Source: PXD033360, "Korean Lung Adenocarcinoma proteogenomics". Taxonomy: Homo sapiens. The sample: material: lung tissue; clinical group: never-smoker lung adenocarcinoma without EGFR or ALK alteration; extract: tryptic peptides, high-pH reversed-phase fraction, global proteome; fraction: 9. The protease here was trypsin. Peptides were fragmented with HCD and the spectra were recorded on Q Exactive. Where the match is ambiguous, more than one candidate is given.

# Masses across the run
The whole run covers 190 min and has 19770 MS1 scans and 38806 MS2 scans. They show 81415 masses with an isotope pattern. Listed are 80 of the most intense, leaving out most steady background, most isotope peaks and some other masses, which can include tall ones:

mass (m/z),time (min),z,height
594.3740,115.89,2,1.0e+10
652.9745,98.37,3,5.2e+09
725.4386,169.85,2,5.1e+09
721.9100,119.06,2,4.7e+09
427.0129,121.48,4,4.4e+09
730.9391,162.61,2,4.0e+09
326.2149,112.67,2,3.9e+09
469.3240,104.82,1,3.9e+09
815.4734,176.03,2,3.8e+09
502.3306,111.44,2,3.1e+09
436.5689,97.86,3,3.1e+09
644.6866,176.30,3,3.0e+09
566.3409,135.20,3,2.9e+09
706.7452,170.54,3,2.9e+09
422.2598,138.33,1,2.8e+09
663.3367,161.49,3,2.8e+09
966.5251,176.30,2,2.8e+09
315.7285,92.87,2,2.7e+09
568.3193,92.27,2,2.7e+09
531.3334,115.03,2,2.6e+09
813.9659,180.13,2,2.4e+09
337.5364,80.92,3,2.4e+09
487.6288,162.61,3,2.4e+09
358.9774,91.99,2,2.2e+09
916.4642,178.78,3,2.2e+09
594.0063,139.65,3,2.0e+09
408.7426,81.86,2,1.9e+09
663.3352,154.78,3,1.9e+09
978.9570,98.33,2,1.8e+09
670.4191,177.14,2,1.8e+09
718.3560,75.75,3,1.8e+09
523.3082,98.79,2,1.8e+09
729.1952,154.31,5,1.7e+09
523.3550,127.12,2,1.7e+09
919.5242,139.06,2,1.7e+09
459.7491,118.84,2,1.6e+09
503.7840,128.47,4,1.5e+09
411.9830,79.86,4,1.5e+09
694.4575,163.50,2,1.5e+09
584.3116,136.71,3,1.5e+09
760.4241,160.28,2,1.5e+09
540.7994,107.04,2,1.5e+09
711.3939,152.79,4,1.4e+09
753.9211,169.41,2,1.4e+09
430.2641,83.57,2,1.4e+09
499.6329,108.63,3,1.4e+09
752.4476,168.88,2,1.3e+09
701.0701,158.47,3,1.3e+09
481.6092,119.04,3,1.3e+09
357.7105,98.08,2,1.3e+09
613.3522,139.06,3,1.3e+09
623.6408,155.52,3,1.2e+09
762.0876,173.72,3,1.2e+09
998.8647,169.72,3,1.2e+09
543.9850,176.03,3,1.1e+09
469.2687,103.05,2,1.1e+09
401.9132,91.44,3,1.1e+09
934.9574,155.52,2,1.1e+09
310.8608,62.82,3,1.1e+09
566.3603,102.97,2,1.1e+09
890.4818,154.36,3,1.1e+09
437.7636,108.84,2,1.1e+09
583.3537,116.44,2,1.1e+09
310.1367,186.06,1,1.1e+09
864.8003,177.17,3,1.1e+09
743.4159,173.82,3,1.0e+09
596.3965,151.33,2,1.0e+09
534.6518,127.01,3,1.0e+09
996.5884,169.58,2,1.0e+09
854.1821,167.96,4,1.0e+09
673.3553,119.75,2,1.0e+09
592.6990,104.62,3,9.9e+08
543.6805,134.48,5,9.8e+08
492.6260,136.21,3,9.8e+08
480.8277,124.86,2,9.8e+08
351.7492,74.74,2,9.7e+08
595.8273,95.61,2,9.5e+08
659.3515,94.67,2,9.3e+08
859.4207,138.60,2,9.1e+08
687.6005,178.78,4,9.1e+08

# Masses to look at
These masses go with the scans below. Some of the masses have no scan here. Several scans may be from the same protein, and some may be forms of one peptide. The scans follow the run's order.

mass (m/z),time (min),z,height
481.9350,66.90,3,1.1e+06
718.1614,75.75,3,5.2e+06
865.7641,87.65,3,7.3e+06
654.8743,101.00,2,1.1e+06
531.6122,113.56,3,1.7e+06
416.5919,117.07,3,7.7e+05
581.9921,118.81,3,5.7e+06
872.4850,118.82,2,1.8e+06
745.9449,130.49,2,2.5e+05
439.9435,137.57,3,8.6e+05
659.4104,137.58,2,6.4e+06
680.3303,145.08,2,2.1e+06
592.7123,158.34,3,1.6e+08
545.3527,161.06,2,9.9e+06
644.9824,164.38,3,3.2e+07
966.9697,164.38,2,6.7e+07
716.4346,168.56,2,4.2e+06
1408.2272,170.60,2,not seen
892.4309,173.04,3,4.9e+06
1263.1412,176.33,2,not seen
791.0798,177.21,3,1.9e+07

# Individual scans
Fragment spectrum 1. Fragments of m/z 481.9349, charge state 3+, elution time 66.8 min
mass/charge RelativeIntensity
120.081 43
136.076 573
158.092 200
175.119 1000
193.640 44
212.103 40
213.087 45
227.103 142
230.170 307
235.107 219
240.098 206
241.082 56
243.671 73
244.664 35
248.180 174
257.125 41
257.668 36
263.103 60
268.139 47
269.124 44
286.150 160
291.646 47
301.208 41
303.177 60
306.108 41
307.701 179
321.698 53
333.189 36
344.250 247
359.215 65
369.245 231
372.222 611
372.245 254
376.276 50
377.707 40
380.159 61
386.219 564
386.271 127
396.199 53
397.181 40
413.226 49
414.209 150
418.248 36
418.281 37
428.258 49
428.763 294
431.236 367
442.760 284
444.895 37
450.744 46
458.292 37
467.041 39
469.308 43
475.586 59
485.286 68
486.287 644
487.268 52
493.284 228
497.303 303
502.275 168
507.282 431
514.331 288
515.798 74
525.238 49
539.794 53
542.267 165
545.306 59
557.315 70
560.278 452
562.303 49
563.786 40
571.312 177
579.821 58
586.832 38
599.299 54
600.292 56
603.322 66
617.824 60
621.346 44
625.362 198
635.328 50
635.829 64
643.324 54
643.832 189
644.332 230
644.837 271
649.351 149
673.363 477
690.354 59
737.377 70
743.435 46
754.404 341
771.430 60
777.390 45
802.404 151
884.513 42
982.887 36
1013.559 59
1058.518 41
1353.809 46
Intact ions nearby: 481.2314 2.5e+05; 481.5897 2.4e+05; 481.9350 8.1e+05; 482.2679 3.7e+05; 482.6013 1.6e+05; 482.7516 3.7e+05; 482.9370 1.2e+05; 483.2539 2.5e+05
Fragment assignments: 175.119 y1 +R | 303.177 y2 +Q | 431.236 y3 +Q | 560.278 y4 +E | 673.363 y5 +L | 802.404 y6 +E | 268.139 y6+++ | 1058.518 y8 +QQ | 386.271 b1 +(tmt)-R | 193.640 b1++ | 514.331 b2 +Q | 257.668 b2++ | 321.698 b3++ +Q | 771.430 b4 +E | 386.219 b4++ | 884.513 b5 +L | 442.760 b5++ | 1013.559 b6 +E | 507.282 b6++ | 571.312 b7++ +Q | 158.092 y1-NH3 | 286.150 y2-NH3 | 413.226 y3-H2O | 414.209 y3-NH3 | 542.267 y4-H2O | 497.303 b2-NH3 | 625.362 b3-NH3 | 754.404 b4-NH3 | 377.707 b4-NH3++ | 562.303 b7-H2O++ | 743.435 a4 | 257.125 internal QQ | 230.170 intact tag
Candidate peptides: {"(tmt)-RQQELEQQR": "99%"}

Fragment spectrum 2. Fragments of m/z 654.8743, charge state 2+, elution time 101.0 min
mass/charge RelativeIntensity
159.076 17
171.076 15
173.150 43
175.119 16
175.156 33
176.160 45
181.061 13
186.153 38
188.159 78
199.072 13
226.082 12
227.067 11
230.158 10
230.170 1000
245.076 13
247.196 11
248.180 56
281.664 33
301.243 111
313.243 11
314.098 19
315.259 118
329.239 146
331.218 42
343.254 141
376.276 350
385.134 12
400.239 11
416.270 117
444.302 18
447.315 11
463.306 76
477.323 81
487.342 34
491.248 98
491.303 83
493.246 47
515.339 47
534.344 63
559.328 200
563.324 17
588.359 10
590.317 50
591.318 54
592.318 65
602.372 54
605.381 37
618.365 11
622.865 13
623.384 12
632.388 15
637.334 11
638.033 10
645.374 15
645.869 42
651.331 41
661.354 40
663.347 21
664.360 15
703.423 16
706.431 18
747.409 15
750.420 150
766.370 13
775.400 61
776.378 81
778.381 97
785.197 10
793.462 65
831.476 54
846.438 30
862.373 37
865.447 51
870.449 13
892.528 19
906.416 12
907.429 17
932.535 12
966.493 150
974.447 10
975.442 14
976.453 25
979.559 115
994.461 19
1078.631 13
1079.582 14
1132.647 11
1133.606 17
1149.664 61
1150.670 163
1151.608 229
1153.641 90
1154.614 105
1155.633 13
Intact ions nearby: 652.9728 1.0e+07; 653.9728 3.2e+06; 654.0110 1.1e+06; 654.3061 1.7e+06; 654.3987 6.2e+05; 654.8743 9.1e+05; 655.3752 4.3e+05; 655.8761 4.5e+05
Fragment assignments: 376.276 y1 +K(tmt) | 463.306 y2 +S | 534.344 y3 +A | 750.420 y5 +SE | 865.447 y6 +D | 966.493 y7 +T | 343.254 b1 +(tmt)-I | 444.302 b2 +T | 559.328 b3 +D | 775.400 b5 +SE | 846.438 b6 +A | 645.374 y4-H2O | 315.259 a1 | 747.409 a5 | 645.869 parent-H2O++ | 230.170 intact tag
Candidate peptides: {"(tmt)-ITDSEASK(tmt)": "98%"}

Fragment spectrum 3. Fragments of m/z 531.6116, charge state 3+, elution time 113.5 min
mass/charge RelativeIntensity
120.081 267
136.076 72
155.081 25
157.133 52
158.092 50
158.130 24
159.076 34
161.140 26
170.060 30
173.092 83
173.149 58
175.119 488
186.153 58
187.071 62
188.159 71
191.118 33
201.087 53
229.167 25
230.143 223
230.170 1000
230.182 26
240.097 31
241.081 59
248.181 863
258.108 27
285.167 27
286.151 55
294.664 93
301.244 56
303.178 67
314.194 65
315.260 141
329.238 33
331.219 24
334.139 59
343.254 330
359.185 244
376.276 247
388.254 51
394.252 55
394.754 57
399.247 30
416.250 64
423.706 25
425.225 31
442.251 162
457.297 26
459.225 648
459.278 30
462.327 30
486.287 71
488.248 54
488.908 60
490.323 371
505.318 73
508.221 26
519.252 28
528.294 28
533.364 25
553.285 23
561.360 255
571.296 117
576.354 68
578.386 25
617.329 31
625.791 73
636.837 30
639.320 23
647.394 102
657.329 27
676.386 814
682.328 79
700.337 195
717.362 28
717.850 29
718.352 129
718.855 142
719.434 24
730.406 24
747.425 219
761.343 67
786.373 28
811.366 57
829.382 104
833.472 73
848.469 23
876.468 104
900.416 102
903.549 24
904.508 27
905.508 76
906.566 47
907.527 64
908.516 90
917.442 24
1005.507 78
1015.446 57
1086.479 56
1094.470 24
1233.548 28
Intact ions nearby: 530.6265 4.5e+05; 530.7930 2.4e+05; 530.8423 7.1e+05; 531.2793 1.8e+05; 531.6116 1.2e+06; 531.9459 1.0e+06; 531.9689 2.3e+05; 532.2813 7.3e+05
Fragment assignments: 175.119 y1 +R | 331.219 y2 +R | 459.278 y3 +Q | 230.143 y3++ | 294.664 y4++ +E | 717.362 y5 +E | 359.185 y5++ | 423.706 y6++ +E | 917.442 y7 +A | 459.225 y7++ | 625.791 y10++ +FAD | 343.254 b1 +(tmt)-L | 490.323 b2 +F | 561.360 b3 +A | 676.386 b4 +D | 747.425 b5 +A | 876.468 b6 +E | 1005.507 b7 +E | 158.092 y1-NH3 | 314.194 y2-NH3 | 442.251 y3-NH3 | 571.296 y4-NH3 | 286.151 y4-NH3++ | 700.337 y5-NH3 | 829.382 y6-NH3 | 900.416 y7-NH3 | 1015.446 y8-NH3 | 508.221 y8-NH3++ | 1086.479 y9-NH3 | 1233.548 y10-NH3 | 315.260 a1 | 462.327 a2 | 533.364 a3 | 719.434 a5 | 848.469 a6 | 159.076 internal AD-CO | 173.092 internal AE-CO | 187.071 internal AD | 201.087 internal AE | 240.097 internal EQ-H2O | 258.108 internal EQ | 285.167 internal QR | 334.139 internal FAD | 120.081 imm F | 230.170 intact tag
Candidate peptides: {"(tmt)-LFADAEEEQRR": "99%"}

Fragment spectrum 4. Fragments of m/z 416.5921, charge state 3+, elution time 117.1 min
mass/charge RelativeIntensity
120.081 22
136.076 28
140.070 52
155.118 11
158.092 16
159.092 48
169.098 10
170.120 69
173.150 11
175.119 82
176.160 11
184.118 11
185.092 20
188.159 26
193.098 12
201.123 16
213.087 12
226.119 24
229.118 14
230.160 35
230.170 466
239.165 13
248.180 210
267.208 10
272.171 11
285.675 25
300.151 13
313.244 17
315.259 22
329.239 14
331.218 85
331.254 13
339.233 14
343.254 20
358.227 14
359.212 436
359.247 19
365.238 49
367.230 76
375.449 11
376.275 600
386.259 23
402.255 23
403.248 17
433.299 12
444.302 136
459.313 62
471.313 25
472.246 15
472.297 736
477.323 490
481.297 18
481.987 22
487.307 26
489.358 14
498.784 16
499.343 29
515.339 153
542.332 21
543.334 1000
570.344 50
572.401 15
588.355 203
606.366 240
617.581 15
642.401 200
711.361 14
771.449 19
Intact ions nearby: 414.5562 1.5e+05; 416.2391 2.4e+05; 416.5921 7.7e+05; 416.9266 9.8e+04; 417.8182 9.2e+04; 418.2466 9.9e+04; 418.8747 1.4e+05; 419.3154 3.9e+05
Fragment assignments: 376.275 y1 +K(tmt) | 477.323 y2 +T | 239.165 y2++ | 606.366 y3 +E | 359.212 b1 +(tmt)-E | 472.297 b2 +L | 543.334 b3 +A | 642.401 b4 +V | 771.449 b5 +E | 359.247 y1-NH3 | 459.313 y2-H2O | 230.160 y2-H2O++ | 588.355 y3-H2O | 331.218 a1 | 444.302 a2 | 515.339 a3 | 201.123 internal VE-CO | 229.118 internal VE | 230.170 intact tag
Candidate peptides: {"(tmt)-ELAVETK(tmt)": "99%"}

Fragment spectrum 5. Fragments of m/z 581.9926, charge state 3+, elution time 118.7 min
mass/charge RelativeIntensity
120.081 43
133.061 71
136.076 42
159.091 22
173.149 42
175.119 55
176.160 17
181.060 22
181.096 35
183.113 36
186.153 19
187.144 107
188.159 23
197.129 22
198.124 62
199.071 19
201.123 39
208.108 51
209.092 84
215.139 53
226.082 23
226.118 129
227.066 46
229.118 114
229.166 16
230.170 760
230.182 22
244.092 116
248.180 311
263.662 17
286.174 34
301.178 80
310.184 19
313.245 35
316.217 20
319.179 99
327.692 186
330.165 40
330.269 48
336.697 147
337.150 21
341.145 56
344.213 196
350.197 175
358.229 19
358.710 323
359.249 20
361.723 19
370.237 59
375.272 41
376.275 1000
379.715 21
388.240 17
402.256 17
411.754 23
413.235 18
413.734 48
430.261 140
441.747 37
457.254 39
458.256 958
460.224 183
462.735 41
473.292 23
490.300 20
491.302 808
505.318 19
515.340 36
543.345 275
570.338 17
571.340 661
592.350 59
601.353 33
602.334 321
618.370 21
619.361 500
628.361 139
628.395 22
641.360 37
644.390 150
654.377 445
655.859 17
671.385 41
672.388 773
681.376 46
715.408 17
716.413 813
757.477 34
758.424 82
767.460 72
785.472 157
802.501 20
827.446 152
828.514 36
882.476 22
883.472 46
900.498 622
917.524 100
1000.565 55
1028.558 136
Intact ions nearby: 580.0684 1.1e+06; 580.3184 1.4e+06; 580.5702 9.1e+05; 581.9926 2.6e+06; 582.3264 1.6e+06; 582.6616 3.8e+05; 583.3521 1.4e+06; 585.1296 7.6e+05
Fragment assignments: 376.275 y1 +K(tmt) | 491.302 y2 +D | 619.361 y3 +Q | 310.184 y3++ | 716.413 y4 +P | 358.710 y4++ | 344.213 b1 +(tmt)-N | 458.256 b2 +N | 571.340 b3 +L | 672.388 b4 +T | 785.472 b5 +L | 900.498 b6 +D | 1028.558 b7 +Q | 359.249 y1-NH3 | 473.292 y2-H2O | 601.353 y3-H2O | 602.334 y3-NH3 | 301.178 y3-H2O++ | 350.197 y4-NH3++ | 827.446 y5-NH3 | 413.734 y5-H2O++ | 654.377 b4-H2O | 767.460 b5-H2O | 883.472 b6-NH3 | 316.217 a1 | 430.261 a2 | 543.345 a3 | 644.390 a4 | 757.477 a5 | 1000.565 a7 | 187.144 internal LT-CO | 197.129 internal LT-H2O | 198.124 internal QP-CO | 201.123 internal LD-CO | 215.139 internal LT | 226.118 internal QP | 229.118 internal LD | 244.092 internal DQ | 330.165 internal TLD | 341.145 internal DQP | 230.170 intact tag
Candidate peptides: {"(tmt)-NNLTLDQPQDK(tmt)": "99%"}

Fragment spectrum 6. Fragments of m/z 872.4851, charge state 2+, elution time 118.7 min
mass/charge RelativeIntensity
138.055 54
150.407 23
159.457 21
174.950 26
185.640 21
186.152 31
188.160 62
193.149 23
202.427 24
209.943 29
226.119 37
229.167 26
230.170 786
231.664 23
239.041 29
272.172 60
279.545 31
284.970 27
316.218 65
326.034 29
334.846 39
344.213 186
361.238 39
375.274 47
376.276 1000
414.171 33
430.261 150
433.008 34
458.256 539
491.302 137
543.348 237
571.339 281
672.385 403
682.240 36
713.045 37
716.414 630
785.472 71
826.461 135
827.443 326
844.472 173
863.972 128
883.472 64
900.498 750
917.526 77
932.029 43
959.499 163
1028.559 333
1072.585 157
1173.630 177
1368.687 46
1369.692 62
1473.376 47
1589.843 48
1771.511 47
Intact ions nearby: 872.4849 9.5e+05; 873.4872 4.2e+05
The same neutral mass as scan 5, at another charge and at about the same time. Shared peaks include scan 5's b3, b4, b5, b6, b7, y1, y2 and y4.
Fragment assignments: 376.276 y1 +K(tmt) | 491.302 y2 +D | 716.414 y4 +PQ | 844.472 y5 +Q | 959.499 y6 +D | 1072.585 y7 +L | 1173.630 y8 +T | 344.213 b1 +(tmt)-N | 458.256 b2 +N | 571.339 b3 +L | 672.385 b4 +T | 785.472 b5 +L | 900.498 b6 +D | 1028.559 b7 +Q | 1368.687 b10 +PQD | 826.461 y5-H2O | 827.443 y5-NH3 | 883.472 b6-NH3 | 316.218 a1 | 430.261 a2 | 543.348 a3 | 863.972 parent-NH3++ | 226.119 internal QP | 230.170 intact tag | 1369.692 b10 M+1
Candidate peptides: {"(tmt)-NNLTLDQPQDK(tmt)": "99%"}

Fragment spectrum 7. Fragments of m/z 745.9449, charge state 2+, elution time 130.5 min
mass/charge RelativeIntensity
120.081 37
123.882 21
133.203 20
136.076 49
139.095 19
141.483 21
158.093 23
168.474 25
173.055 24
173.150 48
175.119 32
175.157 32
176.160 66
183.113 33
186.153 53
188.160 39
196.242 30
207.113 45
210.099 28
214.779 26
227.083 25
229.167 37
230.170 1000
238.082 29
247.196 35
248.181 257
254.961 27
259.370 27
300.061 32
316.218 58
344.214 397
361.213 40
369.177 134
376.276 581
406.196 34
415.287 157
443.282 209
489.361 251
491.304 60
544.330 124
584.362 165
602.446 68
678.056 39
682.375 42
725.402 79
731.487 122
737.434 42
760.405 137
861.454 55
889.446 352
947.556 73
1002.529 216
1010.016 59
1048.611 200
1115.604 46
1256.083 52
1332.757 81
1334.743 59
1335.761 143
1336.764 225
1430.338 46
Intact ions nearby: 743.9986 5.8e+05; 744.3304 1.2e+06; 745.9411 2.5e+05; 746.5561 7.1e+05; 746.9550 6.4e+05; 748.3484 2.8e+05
Fragment assignments: 376.276 y1 +K(tmt) | 489.361 y2 +L | 602.446 y3 +I | 731.487 y4 +E | 947.556 y6 +SE | 1048.611 y7 +T | 344.214 b1 +(tmt)-N | 443.282 b2 +V | 544.330 b3 +T | 760.405 b5 +SE | 889.446 b6 +E | 1002.529 b7 +I | 316.218 a1 | 415.287 a2 | 861.454 a6 | 737.434 parent-NH3++ | 230.170 intact tag
Candidate peptides: {"(tmt)-NVTSEEILK(tmt)": "99%"}

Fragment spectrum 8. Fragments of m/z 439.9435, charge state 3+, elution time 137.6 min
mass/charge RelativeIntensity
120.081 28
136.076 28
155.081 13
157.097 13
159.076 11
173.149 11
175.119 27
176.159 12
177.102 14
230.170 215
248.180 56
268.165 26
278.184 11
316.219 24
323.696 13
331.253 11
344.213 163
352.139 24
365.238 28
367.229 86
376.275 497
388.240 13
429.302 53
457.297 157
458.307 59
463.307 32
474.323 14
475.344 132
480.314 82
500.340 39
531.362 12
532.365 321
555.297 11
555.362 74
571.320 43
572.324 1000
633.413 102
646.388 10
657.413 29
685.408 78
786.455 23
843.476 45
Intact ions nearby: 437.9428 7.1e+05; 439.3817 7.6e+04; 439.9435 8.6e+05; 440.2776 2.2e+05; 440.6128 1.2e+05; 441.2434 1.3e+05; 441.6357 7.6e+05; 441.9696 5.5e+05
Fragment assignments: 376.275 y1 +K(tmt) | 475.344 y2 +V | 532.365 y3 +G | 633.413 y4 +T | 344.213 b1 +(tmt)-N | 457.297 b2 +L | 572.324 b3 +D | 685.408 b4 +I | 786.455 b5 +T | 843.476 b6 +G | 365.238 y5-NH3++ | 555.297 b3-NH3 | 316.219 a1 | 429.302 a2 | 657.413 a4 | 157.097 internal GV | 159.076 internal TG | 230.170 intact tag
Candidate peptides: {"(tmt)-NLDITGVK(tmt)": "99%"}

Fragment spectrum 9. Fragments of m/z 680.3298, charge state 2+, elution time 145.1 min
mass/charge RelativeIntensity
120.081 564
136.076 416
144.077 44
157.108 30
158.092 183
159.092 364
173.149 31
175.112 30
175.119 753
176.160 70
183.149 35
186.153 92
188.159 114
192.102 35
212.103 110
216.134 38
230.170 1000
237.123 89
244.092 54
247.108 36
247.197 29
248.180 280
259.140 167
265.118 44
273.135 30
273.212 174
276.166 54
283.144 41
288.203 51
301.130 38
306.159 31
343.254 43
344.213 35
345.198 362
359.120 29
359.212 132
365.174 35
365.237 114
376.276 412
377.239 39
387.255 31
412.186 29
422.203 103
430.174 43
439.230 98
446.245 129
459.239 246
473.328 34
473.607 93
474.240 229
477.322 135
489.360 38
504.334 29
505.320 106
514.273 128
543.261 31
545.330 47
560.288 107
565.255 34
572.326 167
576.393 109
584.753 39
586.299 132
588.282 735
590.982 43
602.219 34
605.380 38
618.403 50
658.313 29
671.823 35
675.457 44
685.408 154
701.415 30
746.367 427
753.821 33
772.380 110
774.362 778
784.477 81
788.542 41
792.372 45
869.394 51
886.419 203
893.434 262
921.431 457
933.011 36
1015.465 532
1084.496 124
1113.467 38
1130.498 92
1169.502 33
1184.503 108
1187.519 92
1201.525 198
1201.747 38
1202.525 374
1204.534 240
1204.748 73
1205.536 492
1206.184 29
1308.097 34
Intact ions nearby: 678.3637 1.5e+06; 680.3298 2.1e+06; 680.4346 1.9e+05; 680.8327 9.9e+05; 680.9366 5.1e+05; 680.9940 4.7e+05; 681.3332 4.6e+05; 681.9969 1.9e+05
Fragment assignments: 175.119 y1 +R | 276.166 y2 +T | 439.230 y3 +Y | 586.299 y4 +F | 772.380 y5 +W | 886.419 y6 +N | 1015.465 y7 +E | 345.198 b1 +(tmt)-D | 474.240 b2 +E | 588.282 b3 +N | 774.362 b4 +W | 921.431 b5 +F | 1084.496 b6 +Y | 157.108 y1-H2O | 158.092 y1-NH3 | 259.140 y2-NH3 | 422.203 y3-NH3 | 869.394 y6-NH3 | 446.245 a2 | 560.288 a3 | 746.367 a4 | 893.434 a5 | 671.823 parent-NH3++ | 237.123 internal YT-CO | 244.092 internal EN | 247.108 internal YT-H2O | 265.118 internal YT | 273.135 internal NW-CO | 301.130 internal NW | 412.186 internal FYT | 430.174 internal ENW | 120.081 imm F | 136.076 imm Y | 159.092 imm W | 230.170 intact tag
Candidate peptides: {"(tmt)-DENWFYTR": "99%"}

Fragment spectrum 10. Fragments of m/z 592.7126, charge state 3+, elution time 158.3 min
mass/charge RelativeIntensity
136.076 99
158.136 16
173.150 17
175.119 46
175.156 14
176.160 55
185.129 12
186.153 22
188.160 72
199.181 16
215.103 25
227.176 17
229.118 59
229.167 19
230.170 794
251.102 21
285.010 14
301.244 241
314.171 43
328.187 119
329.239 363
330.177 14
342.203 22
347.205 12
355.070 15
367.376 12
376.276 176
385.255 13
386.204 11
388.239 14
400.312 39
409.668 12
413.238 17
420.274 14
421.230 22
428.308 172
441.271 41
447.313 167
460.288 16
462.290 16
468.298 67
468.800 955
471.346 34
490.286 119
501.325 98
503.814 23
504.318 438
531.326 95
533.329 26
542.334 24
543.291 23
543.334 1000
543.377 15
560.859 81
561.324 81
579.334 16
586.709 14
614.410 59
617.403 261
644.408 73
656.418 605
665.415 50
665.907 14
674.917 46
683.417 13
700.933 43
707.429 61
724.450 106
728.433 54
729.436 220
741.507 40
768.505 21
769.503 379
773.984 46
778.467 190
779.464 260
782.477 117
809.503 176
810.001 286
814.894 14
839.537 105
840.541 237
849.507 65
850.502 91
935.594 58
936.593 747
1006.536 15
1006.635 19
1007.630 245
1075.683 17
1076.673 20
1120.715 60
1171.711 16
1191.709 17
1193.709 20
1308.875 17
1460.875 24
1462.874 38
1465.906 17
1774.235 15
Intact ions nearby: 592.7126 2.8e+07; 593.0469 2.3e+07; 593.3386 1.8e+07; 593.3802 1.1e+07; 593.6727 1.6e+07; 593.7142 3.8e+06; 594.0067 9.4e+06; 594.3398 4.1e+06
Fragment assignments: none made
Candidate peptides: unassigned

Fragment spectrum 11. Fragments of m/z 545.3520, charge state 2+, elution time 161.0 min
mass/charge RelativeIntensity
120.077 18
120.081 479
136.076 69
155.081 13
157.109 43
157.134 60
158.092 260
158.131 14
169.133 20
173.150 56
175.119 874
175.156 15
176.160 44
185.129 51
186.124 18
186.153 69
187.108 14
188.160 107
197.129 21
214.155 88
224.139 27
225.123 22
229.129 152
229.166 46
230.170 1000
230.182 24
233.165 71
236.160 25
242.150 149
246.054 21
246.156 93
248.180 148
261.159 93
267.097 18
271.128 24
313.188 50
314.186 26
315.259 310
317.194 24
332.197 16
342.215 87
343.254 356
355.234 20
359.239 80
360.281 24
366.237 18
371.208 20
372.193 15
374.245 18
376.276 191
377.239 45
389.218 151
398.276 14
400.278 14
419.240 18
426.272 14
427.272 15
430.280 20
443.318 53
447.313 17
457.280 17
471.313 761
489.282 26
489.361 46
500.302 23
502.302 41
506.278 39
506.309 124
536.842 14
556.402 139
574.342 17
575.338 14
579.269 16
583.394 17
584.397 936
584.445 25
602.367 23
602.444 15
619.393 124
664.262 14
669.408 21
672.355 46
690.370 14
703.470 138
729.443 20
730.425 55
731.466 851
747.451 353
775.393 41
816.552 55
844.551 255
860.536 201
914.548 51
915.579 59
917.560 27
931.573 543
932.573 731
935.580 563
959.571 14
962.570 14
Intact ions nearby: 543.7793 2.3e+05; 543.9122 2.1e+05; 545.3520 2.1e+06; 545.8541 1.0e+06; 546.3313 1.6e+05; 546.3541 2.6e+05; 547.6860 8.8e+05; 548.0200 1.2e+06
Fragment assignments: 175.119 y1 +R | 246.156 y2 +A | 359.239 y3 +L | 506.309 y4 +F | 619.393 y5 +L | 747.451 y6 +Q | 343.254 b1 +(tmt)-I | 471.313 b2 +Q | 584.397 b3 +L | 731.466 b4 +F | 844.551 b5 +L | 915.579 b6 +A | 157.109 y1-H2O | 158.092 y1-NH3 | 229.129 y2-NH3 | 342.215 y3-NH3 | 489.282 y4-NH3 | 602.367 y5-NH3 | 730.425 y6-NH3 | 315.259 a1 | 443.318 a2 | 556.402 a3 | 703.470 a4 | 816.552 a5 | 536.842 parent-NH3++ | 157.134 internal LA-CO | 185.129 internal LA | 214.155 internal QL-CO | 233.165 internal LF-CO | 242.150 internal QL | 261.159 internal LF | 332.197 internal FLA | 374.245 internal LFL | 389.218 internal QLF | 502.302 internal QLFL | 120.081 imm F | 230.170 intact tag
Candidate peptides: {"(tmt)-IQLFLAR": "99%"}

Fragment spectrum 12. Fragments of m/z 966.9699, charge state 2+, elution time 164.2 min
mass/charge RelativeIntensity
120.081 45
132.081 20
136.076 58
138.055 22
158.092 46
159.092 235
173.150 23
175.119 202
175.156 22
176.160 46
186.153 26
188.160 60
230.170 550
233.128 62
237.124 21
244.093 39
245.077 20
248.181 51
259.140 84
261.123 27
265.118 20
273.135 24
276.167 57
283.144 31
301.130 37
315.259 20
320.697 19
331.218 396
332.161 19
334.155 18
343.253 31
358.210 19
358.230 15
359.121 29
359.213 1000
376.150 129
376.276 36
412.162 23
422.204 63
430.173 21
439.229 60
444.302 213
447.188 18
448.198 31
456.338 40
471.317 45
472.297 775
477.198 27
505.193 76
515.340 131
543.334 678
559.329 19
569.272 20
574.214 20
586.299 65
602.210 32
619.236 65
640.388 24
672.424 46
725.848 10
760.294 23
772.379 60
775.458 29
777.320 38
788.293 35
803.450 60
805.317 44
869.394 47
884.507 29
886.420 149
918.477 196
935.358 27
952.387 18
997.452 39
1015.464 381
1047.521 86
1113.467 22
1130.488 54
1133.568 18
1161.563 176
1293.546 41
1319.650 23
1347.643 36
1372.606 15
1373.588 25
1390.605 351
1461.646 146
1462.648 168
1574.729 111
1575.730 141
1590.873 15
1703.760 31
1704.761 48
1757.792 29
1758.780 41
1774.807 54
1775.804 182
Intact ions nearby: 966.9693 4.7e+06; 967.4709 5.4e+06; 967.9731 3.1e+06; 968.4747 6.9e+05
Compared with scan 9, this peptide measures about 573.28 Da heavier. The peaks in common include scan 9's y1, y2, y3, y4, y5, y6 and y7. Shifted by that mass: that scan's b1 to 918.477 (b6 here), b2 to 1047.521 (b7 here), b3 to 1161.563 (b8 here), b4 to 1347.643 (b9 here).
Fragment assignments: 175.119 y1 +R | 276.167 y2 +T | 439.229 y3 +Y | 586.299 y4 +F | 772.379 y5 +W | 886.420 y6 +N | 1015.464 y7 +E | 1130.488 y8 +D | 1293.546 y9 +Y | 1390.605 y10 +P | 1461.646 y11 +A | 1574.729 y12 +L | 359.213 b1 +(tmt)-E | 472.297 b2 +L | 543.334 b3 +A | 640.388 b4 +P | 803.450 b5 +Y | 918.477 b6 +D | 1047.521 b7 +E | 1161.563 b8 +N | 1347.643 b9 +W | 158.092 y1-NH3 | 259.140 y2-NH3 | 422.204 y3-NH3 | 569.272 y4-NH3 | 869.394 y6-NH3 | 997.452 y7-H2O | 1113.467 y8-NH3 | 1372.606 y10-H2O | 1373.588 y10-NH3 | 331.218 a1 | 444.302 a2 | 515.340 a3 | 775.458 a5 | 1133.568 a8 | 1319.650 a9 | 233.128 internal PY-CO | 237.124 internal YT-CO | 244.093 internal EN | 245.077 internal DE | 261.123 internal PY | 265.118 internal YT | 273.135 internal NW-CO | 301.130 internal NW | 332.161 internal APY | 334.155 internal WF | 359.121 internal DEN | 376.150 internal PYD | 412.162 internal ENW-H2O | 430.173 internal ENW | 447.188 internal APYD | 448.198 internal NWF | 505.193 internal PYDE | 619.236 internal PYDEN | 805.317 internal PYDENW | 120.081 imm F | 136.076 imm Y | 159.092 imm W | 230.170 intact tag | 1462.648 y11 M+1 | 1575.730 y12 M+1
Candidate peptides: {"(tmt)-ELAPYDENWFYTR": "99%"}

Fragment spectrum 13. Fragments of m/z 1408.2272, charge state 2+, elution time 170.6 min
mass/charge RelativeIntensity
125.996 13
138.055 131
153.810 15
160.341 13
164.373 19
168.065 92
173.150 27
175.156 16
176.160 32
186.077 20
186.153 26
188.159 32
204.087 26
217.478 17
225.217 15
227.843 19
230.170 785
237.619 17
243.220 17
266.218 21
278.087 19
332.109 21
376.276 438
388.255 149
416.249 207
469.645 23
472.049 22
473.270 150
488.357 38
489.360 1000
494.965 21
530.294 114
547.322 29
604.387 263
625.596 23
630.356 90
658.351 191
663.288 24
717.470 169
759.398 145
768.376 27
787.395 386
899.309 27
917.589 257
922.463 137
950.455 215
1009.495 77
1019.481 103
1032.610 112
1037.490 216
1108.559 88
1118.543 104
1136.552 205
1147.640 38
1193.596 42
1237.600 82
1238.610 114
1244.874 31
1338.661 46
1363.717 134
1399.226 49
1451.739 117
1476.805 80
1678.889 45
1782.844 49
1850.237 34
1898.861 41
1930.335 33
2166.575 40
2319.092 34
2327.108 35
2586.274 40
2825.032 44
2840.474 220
Fragment assignments: 376.276 y1 +K(tmt) | 489.360 y2 +L | 604.387 y3 +D | 717.470 y4 +L | 917.589 y6 +TV | 1032.610 y7 +D | 1147.640 y8 +D | 1363.717 y10 +SE | 1476.805 y11 +L | 1678.889 y13 +TT | 416.249 b1 +(tmt)-W | 473.270 b2 +G | 530.294 b3 +G | 658.351 b4 +Q | 787.395 b5 +E | 950.455 b6 +Y | 1037.490 b7 +S | 1136.552 b8 +V | 1237.600 b9 +T | 1338.661 b10 +T | 1451.739 b11 +L | 1782.844 b14 +SED | 1019.481 b7-H2O | 1118.543 b8-H2O | 388.255 a1 | 630.356 a4 | 759.398 a5 | 922.463 a6 | 1009.495 a7 | 1108.559 a8 | 1399.226 parent-NH3++ | 332.109 internal SED | 230.170 intact tag | 1238.610 b9 M+1
Candidate peptides: {"(tmt)-WGGQEYSVTTLSEDDTVLDLK(tmt) with an M+1 precursor": "99%"}

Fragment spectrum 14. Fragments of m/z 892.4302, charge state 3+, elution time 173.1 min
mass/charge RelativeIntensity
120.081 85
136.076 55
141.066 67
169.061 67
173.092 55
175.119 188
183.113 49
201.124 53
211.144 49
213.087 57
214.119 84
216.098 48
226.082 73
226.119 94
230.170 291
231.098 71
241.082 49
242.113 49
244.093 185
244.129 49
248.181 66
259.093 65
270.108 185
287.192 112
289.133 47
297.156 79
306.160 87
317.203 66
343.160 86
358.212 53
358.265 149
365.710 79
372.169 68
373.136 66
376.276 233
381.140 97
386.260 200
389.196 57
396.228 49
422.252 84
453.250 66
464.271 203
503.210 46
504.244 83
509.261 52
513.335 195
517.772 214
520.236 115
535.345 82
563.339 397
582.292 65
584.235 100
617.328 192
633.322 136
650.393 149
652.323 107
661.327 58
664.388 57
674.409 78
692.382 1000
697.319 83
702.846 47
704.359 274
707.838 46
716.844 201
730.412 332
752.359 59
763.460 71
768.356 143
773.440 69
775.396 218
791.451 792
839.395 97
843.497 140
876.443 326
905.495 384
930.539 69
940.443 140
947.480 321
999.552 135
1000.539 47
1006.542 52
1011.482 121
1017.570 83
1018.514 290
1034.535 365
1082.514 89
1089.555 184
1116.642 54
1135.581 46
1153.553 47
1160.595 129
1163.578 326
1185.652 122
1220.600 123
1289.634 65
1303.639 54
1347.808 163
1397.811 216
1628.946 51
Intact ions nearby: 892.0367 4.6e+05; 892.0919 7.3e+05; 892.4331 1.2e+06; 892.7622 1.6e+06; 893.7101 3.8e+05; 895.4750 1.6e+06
Fragment assignments: 175.119 y1 +R | 306.160 y2 +M | 584.235 y4 +MM(ox) | 697.319 y5 +I | 768.356 y6 +A | 839.395 y7 +A | 940.443 y8 +T | 1011.482 y9 +A | 1082.514 y10 +A | 1153.553 y11 +A | 317.203 b1 +(tmt)-S | 464.271 b2 +F | 563.339 b3 +V | 692.382 b4 +E | 791.451 b5 +V | 905.495 b6 +N | 1034.535 b7 +E | 1163.578 b8 +E | 1220.600 b9 +G | 289.133 y2-NH3 | 389.196 y3-CH4SO | 520.236 y4-CH4SO | 633.322 y5-CH4SO | 704.359 y6-CH4SO | 775.396 y7-CH4SO | 876.443 y8-CH4SO | 947.480 y9-CH4SO | 1018.514 y10-CH4SO | 1089.555 y11-CH4SO | 1160.595 y12-CH4SO | 1289.634 y13-CH4SO | 773.440 b5-H2O | 1303.639 b10-H2O | 535.345 a3 | 664.388 a4 | 763.460 a5 | 1006.542 a7 | 1135.581 a8 | 214.119 internal AAA | 226.119 internal AAT-H2O | 244.129 internal AAT | 343.160 internal EVN | 373.136 internal NEE | 120.081 imm F | 230.170 intact tag
Candidate peptides: {"(tmt)-SFVEVNEEGTEAAAATAAIMM(ox)MR with an M+1 precursor": "60%", "(tmt)-SFVEVNEEGTEAAAATAAIM(ox)MMR with an M+1 precursor": "35%"}

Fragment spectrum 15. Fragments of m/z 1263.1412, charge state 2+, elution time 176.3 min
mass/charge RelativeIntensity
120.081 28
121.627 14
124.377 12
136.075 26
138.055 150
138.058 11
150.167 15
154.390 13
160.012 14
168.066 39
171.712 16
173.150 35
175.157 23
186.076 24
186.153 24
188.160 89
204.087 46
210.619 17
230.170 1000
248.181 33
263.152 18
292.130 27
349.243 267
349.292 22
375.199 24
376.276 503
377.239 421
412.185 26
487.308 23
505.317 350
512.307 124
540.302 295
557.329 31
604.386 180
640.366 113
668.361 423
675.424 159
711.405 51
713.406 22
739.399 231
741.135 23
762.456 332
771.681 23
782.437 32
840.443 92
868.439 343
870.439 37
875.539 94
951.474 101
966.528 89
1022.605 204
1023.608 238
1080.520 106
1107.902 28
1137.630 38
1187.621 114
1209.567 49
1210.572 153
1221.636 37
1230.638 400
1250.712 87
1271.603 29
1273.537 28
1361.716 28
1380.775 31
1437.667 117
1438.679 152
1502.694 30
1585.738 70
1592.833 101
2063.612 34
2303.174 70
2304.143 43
Fragment assignments: 376.276 y1 +K(tmt) | 505.317 y2 +E | 604.386 y3 +V | 675.424 y4 +A | 762.456 y5 +S | 875.539 y6 +I | 1022.605 y7 +F | 1137.630 y8 +D | 1250.712 y9 +L | 377.239 b1 +(tmt)-F | 540.302 b2 +Y | 668.361 b3 +Q | 739.399 b4 +A | 868.439 b5 +E | 487.308 y2-H2O | 951.474 b6-CH4SO | 1080.520 b7-CH4SO | 1209.567 b8-CH4SO | 1437.667 b10-CH4SO | 349.243 a1 | 512.307 a2 | 640.366 a3 | 711.405 a4 | 840.443 a5 | 292.130 internal YQ | 120.081 imm F | 136.075 imm Y | 230.170 intact tag | 1023.608 y7 M+1 | 1210.572 b8-CH4SO M+1 | 1438.679 b10-CH4SO M+1
Candidate peptides: {"(tmt)-FYQAEM(ox)EELDFISAVEK(tmt) with an M+2 precursor": "99%"}

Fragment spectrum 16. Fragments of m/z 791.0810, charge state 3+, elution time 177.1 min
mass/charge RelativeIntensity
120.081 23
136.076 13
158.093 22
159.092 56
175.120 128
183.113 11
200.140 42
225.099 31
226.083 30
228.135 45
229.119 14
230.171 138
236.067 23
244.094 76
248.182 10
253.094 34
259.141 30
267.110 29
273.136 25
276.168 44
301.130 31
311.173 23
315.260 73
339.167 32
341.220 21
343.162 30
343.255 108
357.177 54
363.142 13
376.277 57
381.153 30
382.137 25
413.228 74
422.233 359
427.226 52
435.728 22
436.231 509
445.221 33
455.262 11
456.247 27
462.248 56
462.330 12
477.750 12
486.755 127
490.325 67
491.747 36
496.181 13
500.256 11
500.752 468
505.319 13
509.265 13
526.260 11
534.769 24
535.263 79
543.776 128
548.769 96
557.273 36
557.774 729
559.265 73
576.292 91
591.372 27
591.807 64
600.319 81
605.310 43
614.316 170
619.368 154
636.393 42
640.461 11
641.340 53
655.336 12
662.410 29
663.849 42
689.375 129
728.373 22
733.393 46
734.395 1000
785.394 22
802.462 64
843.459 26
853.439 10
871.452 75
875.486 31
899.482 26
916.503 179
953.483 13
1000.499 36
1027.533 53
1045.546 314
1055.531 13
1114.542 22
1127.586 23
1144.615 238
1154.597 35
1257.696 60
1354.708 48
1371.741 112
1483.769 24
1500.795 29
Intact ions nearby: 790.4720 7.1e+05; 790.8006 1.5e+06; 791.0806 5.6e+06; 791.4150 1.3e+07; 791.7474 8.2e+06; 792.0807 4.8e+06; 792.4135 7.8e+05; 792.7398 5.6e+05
Fragment assignments: 175.120 y1 +R | 276.168 y2 +T | 462.248 y3 +W | 576.292 y4 +N | 689.375 y5 +L | 802.462 y6 +L | 916.503 y7 +N | 1045.546 y8 +E | 1144.615 y9 +V | 1257.696 y10 +L | 1371.741 y11 +N | 1500.795 y12 +E | 343.255 b1 +(tmt)-I | 490.325 b2 +F | 619.368 b3 +E | 734.395 b4 +D | 871.452 b5 +H | 436.231 b5++ | 1000.499 b6 +E | 500.752 b6++ | 1114.542 b7 +N | 557.774 b7++ | 614.316 b8++ +L | 663.849 b9++ +V | 728.373 b10++ +E | 785.394 b11++ +N | 158.093 y1-NH3 | 259.141 y2-NH3 | 445.221 y3-NH3 | 559.265 y4-NH3 | 899.482 y7-NH3 | 1027.533 y8-H2O | 1127.586 y9-NH3 | 1354.708 y11-NH3 | 1483.769 y12-NH3 | 853.439 b5-H2O | 427.226 b5-H2O++ | 491.747 b6-H2O++ | 548.769 b7-H2O++ | 605.310 b8-H2O++ | 655.336 b9-NH3++ | 315.260 a1 | 462.330 a2 | 591.372 a3 | 843.459 a5 | 200.140 internal NL-CO | 225.099 internal DH-CO | 226.083 internal EN-H2O | 228.135 internal NL | 229.119 internal VE | 244.094 internal EN | 253.094 internal DH | 267.110 internal HE | 273.136 internal NW-CO | 301.130 internal NW | 339.167 internal ENL-H2O | 341.220 internal NLL | 343.162 internal VEN | 357.177 internal ENL | 363.142 internal HEN-H2O | 381.153 internal HEN | 382.137 internal EDH | 455.262 internal NLLN | 456.247 internal ENLV | 496.181 internal DHEN | 120.081 imm F | 159.092 imm W | 230.171 intact tag
Candidate peptides: {"(tmt)-IFEDHENLVENLLNWTR": "99%"}

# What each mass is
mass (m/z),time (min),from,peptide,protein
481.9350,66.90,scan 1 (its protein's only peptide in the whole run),(tmt)-RQQELEQQR,HDAC5 (rests on one peptide)
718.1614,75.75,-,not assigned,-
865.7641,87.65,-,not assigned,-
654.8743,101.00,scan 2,(tmt)-ITDSEASK(tmt),SLTM
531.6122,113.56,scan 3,(tmt)-LFADAEEEQRR,NSF
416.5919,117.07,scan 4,(tmt)-ELAVETK(tmt),NSF
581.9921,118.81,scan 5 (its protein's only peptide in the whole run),(tmt)-NNLTLDQPQDK(tmt),TANK (rests on one peptide)
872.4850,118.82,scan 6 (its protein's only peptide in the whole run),(tmt)-NNLTLDQPQDK(tmt),TANK (rests on one peptide)
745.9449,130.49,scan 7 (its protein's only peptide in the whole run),(tmt)-NVTSEEILK(tmt),POLR1E (rests on one peptide)
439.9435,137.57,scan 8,(tmt)-NLDITGVK(tmt),SLTM
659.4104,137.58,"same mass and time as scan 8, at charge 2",(tmt)-NLDITGVK(tmt),SLTM
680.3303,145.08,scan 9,(tmt)-DENWFYTR,RPS19
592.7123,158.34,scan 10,not assigned,-
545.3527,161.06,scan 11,(tmt)-IQLFLAR,THOC1
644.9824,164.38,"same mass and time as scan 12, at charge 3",(tmt)-ELAPYDENWFYTR,RPS19
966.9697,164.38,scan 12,(tmt)-ELAPYDENWFYTR,RPS19
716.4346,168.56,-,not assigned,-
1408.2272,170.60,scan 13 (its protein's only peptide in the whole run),(tmt)-WGGQEYSVTTLSEDDTVLDLK(tmt) with an M+1 precursor,UBLCP1 (rests on one peptide)
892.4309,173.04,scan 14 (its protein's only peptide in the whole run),(tmt)-SFVEVNEEGTEAAAATAAIMM(ox)MR with an M+1 precursor (site uncertain),SERPINB6 (rests on one peptide)
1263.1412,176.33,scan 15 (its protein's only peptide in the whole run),(tmt)-FYQAEM(ox)EELDFISAVEK(tmt) with an M+2 precursor,SERPINB6 (rests on one peptide)
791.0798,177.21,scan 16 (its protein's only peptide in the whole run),(tmt)-IFEDHENLVENLLNWTR,RAPH1 (rests on one peptide)

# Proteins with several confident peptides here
- Scans 2 and 8: 2 peptides of SAFB-like transcription modulator (SLTM, Q9NWH9). These scans cover residues 38-45 and 271-278 of its 1034 residues.
- Scans 3 and 4: 2 peptides of Vesicle-fusing ATPase (NSF, P46459). These scans cover residues 305-315 and 428-434 of its 744 residues.
- Scans 9 and 12: 2 peptides of Small ribosomal subunit protein eS19 (RPS19, P39019). These scans cover residues 44-56 of its 145 residues.
- Scans 14 and 15: 2 peptides of Serpin B6 (SERPINB6, P35237). These scans cover residues 113-129 and 319-341 of its 376 residues.